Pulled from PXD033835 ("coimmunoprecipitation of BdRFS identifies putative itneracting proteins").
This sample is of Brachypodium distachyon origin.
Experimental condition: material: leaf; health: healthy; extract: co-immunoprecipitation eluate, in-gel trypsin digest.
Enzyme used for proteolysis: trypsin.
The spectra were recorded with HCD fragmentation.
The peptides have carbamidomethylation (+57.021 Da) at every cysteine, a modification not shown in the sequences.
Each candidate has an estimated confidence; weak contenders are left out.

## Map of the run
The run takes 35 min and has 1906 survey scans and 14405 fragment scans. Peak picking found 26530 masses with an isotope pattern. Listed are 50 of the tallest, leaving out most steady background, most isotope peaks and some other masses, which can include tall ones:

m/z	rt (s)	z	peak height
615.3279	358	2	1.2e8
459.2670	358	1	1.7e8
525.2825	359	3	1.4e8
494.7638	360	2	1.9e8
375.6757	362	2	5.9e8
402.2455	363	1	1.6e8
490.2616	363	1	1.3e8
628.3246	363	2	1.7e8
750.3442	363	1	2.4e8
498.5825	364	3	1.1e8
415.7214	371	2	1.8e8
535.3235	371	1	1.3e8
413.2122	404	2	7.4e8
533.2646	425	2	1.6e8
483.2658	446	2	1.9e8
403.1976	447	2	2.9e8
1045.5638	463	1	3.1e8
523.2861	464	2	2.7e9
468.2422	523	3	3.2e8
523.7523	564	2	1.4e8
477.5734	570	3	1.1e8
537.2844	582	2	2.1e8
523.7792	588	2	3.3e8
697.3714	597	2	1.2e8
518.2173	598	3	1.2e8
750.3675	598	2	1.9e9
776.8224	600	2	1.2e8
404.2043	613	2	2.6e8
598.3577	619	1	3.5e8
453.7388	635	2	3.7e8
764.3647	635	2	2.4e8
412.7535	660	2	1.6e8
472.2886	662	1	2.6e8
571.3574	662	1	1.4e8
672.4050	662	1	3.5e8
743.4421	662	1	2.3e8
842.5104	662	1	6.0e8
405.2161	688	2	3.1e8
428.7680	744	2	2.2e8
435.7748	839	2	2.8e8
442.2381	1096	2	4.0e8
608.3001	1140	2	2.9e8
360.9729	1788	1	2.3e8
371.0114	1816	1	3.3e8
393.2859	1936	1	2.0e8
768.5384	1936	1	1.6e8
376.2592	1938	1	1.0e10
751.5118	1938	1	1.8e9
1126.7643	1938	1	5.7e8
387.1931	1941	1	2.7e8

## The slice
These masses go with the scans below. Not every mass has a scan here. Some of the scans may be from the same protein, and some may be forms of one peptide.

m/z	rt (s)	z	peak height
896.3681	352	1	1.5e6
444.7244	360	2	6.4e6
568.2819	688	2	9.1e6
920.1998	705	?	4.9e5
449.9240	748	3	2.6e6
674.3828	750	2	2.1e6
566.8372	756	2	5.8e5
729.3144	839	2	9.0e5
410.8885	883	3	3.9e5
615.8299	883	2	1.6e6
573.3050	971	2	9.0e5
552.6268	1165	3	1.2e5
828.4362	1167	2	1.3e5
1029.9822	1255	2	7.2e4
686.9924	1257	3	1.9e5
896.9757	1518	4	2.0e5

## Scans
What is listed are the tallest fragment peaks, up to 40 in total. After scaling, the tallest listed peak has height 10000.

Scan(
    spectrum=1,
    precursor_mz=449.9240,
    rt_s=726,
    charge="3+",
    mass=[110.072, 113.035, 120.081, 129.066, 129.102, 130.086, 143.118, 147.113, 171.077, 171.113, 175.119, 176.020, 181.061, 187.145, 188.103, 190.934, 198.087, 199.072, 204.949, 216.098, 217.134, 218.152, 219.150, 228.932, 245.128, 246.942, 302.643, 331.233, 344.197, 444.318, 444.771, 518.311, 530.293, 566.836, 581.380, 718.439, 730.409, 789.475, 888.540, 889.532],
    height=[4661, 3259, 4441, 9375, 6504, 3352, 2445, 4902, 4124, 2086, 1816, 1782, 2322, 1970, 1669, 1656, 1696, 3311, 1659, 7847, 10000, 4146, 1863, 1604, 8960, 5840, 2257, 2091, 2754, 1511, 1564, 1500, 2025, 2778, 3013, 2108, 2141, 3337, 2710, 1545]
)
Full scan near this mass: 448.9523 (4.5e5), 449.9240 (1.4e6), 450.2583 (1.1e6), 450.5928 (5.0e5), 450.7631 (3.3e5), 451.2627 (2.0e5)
Assigned peaks:
y1: 147.11
y2: 218.15
y3: 331.23
y4: 444.32
y5: 581.38
y6: 718.44
y7: 789.48
y8: 888.54
y8^2+: 444.77
y9^2+: 518.31
y10^2+: 566.84
b2: 216.10
y1-H2O: 129.10
y1-NH3: 130.09
b2-H2O: 198.09
b2-NH3: 199.07
a2: 188.10
int. VA-CO: 143.12
int. VA: 171.11
int. PF-CO: 217.13
int. PF: 245.13
int. PFV: 344.20
Imm-H: 110.07
Imm-F: 120.08
Proposed sequence: TNPFVAHHLLAK
Posterior probability: 99%
From: Small ribosomal subunit protein uS19c (rps19, B3TN90)

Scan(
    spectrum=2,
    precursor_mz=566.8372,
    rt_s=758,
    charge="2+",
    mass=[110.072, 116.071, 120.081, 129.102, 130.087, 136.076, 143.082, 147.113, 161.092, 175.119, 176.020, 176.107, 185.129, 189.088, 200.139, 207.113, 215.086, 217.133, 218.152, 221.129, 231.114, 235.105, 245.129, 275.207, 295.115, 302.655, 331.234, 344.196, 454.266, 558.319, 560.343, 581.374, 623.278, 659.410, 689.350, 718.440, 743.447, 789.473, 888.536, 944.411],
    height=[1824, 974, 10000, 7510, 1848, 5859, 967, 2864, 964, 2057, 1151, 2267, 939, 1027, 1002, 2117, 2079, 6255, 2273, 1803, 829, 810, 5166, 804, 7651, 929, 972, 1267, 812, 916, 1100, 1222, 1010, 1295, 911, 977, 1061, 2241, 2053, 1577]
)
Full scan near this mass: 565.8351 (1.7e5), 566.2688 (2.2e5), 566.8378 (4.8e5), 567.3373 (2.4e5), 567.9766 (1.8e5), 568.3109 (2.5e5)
Relative to scan 1, the neutral mass is about 215.09 Da lighter. The peaks in common include scan 1's y1, y2, y3, y5, y6, y7 and y8.
Assigned peaks:
y1: 147.11
y2: 218.15
y3: 331.23
y5: 581.37
y6: 718.44
y7: 789.47
y8: 888.54
b2: 245.13
b3: 344.20
b6: 689.35
y1-H2O: 129.10
y1-NH3: 130.09
y2-H2O: 200.14
a2: 217.13
prec-NH3^2+: 558.32
int. LA: 185.13
Imm-H: 110.07
Imm-F: 120.08
Proposed sequence: PFVAHHLLAK
Posterior probability: 99%
From: Small ribosomal subunit protein uS19c (rps19, B3TN90)

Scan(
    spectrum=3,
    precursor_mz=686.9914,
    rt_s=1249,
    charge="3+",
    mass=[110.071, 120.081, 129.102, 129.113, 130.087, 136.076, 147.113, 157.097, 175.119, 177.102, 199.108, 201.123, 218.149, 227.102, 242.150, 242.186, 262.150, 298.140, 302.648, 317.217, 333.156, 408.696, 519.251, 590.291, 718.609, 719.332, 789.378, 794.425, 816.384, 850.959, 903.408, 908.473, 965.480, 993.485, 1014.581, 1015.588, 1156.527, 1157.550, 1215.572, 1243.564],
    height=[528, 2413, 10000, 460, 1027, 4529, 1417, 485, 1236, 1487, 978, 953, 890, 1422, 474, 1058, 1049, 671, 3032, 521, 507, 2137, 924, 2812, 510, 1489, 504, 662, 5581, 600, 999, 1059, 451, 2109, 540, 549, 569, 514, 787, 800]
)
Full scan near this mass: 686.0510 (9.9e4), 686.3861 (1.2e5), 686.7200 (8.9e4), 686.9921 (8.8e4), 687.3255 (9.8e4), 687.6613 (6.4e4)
Assigned peaks:
y1: 175.12
y2: 262.15
y4: 519.25
y5: 590.29
y6: 719.33
y7: 816.38
y7^2+: 408.70
y8: 903.41
b3: 333.16
b8: 993.49
b9: 1156.53
b10: 1243.56
a2: 177.10
a8: 965.48
a10: 1215.57
int. PE-CO: 199.11
int. PE: 227.10
int. QI: 242.15
int. PEA: 298.14
Imm-F: 120.08
Imm-R: 129.11
Imm-Y: 136.08
Proposed sequence: GFQIRDFEYSPEAQESR
Posterior probability: 99%
From: V-type proton ATPase subunit C (VatpC, C6ZDC2)

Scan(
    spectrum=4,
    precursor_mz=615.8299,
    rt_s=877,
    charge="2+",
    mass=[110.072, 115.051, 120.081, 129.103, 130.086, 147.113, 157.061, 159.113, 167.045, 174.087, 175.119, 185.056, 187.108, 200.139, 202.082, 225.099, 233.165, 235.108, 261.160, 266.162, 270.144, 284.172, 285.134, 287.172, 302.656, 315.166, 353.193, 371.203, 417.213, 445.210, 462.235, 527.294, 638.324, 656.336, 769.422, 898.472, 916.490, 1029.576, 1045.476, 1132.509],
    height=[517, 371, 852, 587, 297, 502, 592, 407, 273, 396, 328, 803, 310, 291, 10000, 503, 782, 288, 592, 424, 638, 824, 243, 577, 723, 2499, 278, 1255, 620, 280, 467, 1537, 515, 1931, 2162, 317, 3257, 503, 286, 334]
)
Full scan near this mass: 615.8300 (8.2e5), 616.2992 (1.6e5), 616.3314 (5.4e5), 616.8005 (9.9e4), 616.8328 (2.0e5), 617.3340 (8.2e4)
Assigned peaks:
y1: 147.11
y2: 284.17
y3: 371.20
y5: 527.29
y6: 656.34
y7: 769.42
y8: 916.49
y9: 1029.58
b2: 202.08
b3: 315.17
b4: 462.24
y1-H2O: 129.10
y1-NH3: 130.09
y2-H2O: 266.16
y3-H2O: 353.19
y6-H2O: 638.32
y8-H2O: 898.47
b2-NH3: 185.06
b4-NH3: 445.21
a2: 174.09
a3: 287.17
int. VS-CO: 159.11
int. VS: 187.11
int. SH: 225.10
int. IF-CO: 233.17
int. IF: 261.16
Imm-H: 110.07
Imm-F: 120.08
Proposed sequence: SNIFIEGVSHK
Posterior probability: 99%
From: V-type proton ATPase subunit C (VatpC, C6ZDC2)

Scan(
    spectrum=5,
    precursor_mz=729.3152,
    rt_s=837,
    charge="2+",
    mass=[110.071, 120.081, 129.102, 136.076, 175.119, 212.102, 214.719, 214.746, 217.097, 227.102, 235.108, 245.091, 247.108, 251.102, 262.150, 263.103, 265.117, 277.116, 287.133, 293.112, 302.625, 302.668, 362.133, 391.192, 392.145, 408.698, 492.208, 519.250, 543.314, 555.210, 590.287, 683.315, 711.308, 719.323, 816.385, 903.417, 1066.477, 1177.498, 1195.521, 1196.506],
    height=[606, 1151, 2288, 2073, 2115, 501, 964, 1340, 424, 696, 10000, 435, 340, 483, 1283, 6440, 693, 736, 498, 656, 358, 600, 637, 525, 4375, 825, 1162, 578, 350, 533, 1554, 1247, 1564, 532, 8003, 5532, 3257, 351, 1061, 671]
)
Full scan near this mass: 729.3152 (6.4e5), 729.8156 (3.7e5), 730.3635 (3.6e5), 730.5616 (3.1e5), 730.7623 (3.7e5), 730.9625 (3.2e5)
Compared with scan 3, this peptide measures about 601.34 Da lighter. Recurring here: that scan's y1, y2, y4, y5, y6, y7, y7^2+ and y8. Moved by the same mass: scan 3's b8 to 392.15 (b3 here).
Assigned peaks:
y1: 175.12
y2: 262.15
y3: 391.19
y4: 519.25
y5: 590.29
y6: 719.32
y7: 816.39
y7^2+: 408.70
y8: 903.42
y9: 1066.48
y10: 1195.52
b2: 263.10
b3: 392.15
b4: 555.21
y10-H2O: 1177.50
b2-H2O: 245.09
a2: 235.11
int. PE: 227.10
int. YS: 251.10
int. EY-CO: 265.12
int. FE: 277.12
int. EY: 293.11
Imm-F: 120.08
Imm-Y: 136.08
Proposed sequence: DFEYSPEAQESR
Posterior probability: 99%
From: V-type proton ATPase subunit C (VatpC, C6ZDC2)

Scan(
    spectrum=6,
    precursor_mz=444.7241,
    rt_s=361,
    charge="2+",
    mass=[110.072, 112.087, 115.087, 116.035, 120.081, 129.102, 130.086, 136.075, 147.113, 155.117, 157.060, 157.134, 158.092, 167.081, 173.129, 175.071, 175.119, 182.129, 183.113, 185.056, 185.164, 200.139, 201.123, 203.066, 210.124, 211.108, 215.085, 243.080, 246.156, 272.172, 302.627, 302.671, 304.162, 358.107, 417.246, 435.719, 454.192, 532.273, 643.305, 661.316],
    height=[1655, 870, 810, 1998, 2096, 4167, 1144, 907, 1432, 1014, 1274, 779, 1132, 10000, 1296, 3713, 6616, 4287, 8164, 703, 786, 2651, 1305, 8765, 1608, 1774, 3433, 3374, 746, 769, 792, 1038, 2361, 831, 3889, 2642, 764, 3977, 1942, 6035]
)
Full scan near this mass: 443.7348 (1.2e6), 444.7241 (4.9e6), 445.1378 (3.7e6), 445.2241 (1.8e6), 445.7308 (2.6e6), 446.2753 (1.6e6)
Assigned peaks:
y1: 175.12
y2: 304.16
y3: 417.25
y4: 532.27
y5: 661.32
y1-NH3: 158.09
y5-H2O: 643.31
b2-H2O: 210.12
b2-NH3: 211.11
b4-H2O: 454.19
a2: 200.14
prec-H2O^2+: 435.72
Imm-R-NH3: 112.09
Proposed sequence: QVEDLER
Posterior probability: 99%
From: V-type proton ATPase subunit C (VatpC, C6ZDC2)

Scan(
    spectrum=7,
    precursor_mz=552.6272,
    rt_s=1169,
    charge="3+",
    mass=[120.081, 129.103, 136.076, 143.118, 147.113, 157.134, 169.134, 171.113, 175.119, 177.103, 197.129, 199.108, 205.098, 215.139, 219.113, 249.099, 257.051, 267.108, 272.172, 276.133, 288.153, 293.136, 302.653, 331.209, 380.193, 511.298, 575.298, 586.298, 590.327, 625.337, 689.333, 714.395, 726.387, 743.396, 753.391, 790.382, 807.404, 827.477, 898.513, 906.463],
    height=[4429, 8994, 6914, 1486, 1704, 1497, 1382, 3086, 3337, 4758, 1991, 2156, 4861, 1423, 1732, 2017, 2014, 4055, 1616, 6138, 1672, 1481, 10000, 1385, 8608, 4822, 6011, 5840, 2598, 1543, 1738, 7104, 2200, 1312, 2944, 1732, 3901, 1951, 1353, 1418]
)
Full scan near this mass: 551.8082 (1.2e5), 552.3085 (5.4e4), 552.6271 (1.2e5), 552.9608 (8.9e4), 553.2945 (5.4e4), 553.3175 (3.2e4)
Assigned peaks:
y1: 175.12
y3: 331.21
y5: 575.30
y5^2+: 288.15
y6: 689.33
y7: 790.38
b2: 267.11
b3: 380.19
b5: 590.33
b6: 753.39
y5-CH4SO: 511.30
y6-CH4SO: 625.34
y7-CH4SO: 726.39
b2-H2O: 249.10
Imm-Y: 136.08
Proposed sequence: EHIPIYITNPM(+15.99)VGR
Posterior probability: 99%
From: Small ribosomal subunit protein uS19c (rps19, B3TN90)
Apparently also in the isolation window: GFAIKFYTR/2 at m/z 551.81, with b2 205.10, b3 276.13, y4 586.30, y5 714.40, y6 827.48, y7 898.51

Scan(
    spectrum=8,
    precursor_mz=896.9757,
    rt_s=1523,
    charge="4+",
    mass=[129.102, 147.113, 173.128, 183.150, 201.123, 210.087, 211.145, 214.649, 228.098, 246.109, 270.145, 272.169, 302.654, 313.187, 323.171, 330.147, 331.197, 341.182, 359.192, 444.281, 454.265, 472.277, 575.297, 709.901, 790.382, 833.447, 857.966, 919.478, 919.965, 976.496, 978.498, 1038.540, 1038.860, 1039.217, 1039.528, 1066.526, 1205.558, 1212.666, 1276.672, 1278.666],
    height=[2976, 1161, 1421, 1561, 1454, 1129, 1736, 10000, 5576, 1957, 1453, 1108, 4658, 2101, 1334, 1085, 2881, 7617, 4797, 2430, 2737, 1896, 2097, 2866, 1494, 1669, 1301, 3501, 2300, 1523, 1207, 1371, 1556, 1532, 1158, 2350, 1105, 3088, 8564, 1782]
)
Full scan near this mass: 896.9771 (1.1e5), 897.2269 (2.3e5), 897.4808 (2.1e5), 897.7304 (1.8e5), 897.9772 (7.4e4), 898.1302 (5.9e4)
Assigned peaks:
y5: 575.30
y7: 790.38
y9: 1066.53
y11: 1276.67
y17^2+: 978.50
y28^3+: 1038.54
b3: 246.11
b4: 359.19
b5: 472.28
y11-CH4SO: 1212.67
b3-H2O: 228.10
b4-H2O: 341.18
b5-H2O: 454.27
a4: 331.20
a5: 444.28
int. SI-CO: 173.13
int. LP-CO: 183.15
int. SI: 201.12
int. LP: 211.15
int. PTM: 330.15
Proposed sequence: ASSILPTMVGHTIAIHN(+0.98)GKEHIPIYITNPM(+15.99)VGR
Posterior probability: 90%
From: Small ribosomal subunit protein uS19c (rps19, B3TN90)

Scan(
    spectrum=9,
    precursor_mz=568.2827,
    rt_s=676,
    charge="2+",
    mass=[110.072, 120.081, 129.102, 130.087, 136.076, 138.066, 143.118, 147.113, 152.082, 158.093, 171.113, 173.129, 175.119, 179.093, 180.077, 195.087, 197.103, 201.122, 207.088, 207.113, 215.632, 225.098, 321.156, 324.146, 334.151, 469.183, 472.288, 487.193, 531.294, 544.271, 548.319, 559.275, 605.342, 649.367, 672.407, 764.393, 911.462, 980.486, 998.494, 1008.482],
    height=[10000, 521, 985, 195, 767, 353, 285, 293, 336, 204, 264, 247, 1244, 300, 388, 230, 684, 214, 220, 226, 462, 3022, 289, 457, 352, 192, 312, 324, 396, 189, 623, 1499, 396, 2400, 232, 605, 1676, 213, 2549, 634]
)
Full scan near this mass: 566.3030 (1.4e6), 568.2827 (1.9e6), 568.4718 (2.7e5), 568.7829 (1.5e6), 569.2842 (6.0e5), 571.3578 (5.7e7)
Assigned peaks:
y1: 175.12
y4: 548.32
y5: 649.37
y6: 764.39
y7: 911.46
y8: 998.49
b2: 225.10
b4: 487.19
y1-NH3: 158.09
y2-NH3: 321.16
y4-NH3: 531.29
y8-H2O: 980.49
b2-H2O: 207.09
b4-H2O: 469.18
a2: 197.10
prec-H2O^2+: 559.28
Imm-H: 110.07
Imm-F: 120.08
Imm-Y: 136.08
Proposed sequence: HSFDTPLYR
Posterior probability: 99%
From: V-type proton ATPase subunit C (VatpC, C6ZDC2)

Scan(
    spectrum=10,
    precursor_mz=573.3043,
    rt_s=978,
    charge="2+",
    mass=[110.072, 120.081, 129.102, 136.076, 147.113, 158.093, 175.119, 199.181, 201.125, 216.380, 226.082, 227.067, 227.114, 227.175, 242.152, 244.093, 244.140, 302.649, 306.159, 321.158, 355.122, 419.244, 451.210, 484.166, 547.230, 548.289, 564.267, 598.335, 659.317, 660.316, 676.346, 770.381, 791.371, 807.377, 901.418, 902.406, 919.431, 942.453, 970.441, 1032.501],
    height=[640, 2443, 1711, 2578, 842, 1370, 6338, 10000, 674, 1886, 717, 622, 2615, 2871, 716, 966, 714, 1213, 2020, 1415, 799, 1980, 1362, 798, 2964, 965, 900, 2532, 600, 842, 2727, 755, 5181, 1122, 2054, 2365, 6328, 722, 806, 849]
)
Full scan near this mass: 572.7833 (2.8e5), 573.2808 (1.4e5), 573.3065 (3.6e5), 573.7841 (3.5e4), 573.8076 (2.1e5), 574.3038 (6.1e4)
Assigned peaks:
y1: 175.12
y2: 306.16
y3: 419.24
y4: 548.29
y5: 676.35
y6: 791.37
y7: 919.43
b2: 227.18
y1-NH3: 158.09
y5-NH3: 659.32
y7-H2O: 901.42
y7-NH3: 902.41
y7-H2O^2+: 451.21
a2: 199.18
int. LQ: 242.15
int. QD: 244.09
Proposed sequence: LLQDQELMR
Posterior probability: 99%
From: V-type proton ATPase subunit C (VatpC, C6ZDC2)
Apparently also in the isolation window: SRMGDLFYR/2 at m/z 572.78, with b2 244.14, b5 547.23, y4 598.34, b6 660.32, y6 770.38, b7 807.38, b8 970.44

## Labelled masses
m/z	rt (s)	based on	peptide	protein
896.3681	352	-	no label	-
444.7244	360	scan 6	QVEDLER	VatpC
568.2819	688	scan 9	HSFDTPLYR	VatpC
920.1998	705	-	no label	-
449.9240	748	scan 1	TNPFVAHHLLAK	rps19
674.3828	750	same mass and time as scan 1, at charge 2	TNPFVAHHLLAK	rps19
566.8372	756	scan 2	PFVAHHLLAK	rps19
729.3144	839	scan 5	DFEYSPEAQESR	VatpC
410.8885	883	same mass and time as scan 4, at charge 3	SNIFIEGVSHK	VatpC
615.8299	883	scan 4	SNIFIEGVSHK	VatpC
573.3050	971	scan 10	LLQDQELMR	VatpC
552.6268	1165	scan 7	EHIPIYITNPM(+15.99)VGR	rps19
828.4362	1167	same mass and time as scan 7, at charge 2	EHIPIYITNPM(+15.99)VGR	rps19
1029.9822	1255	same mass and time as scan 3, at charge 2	GFQIRDFEYSPEAQESR	VatpC
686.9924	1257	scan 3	GFQIRDFEYSPEAQESR	VatpC
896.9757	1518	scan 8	ASSILPTMVGHTIAIHN(+0.98)GKEHIPIYITNPM(+15.99)VGR	rps19

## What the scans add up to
- Scans 1, 2, 7 and 8: 4 peptides of Small ribosomal subunit protein uS19c (rps19, B3TN90). These scans cover residues 6-17 and 36-68 of its 93 residues.
- Scans 3, 4, 5, 6, 9 and 10: 6 peptides of V-type proton ATPase subunit C (VatpC, C6ZDC2). These scans cover residues 37-45, 69-79, 83-89, 251-267 and 274-282 of its 382 residues.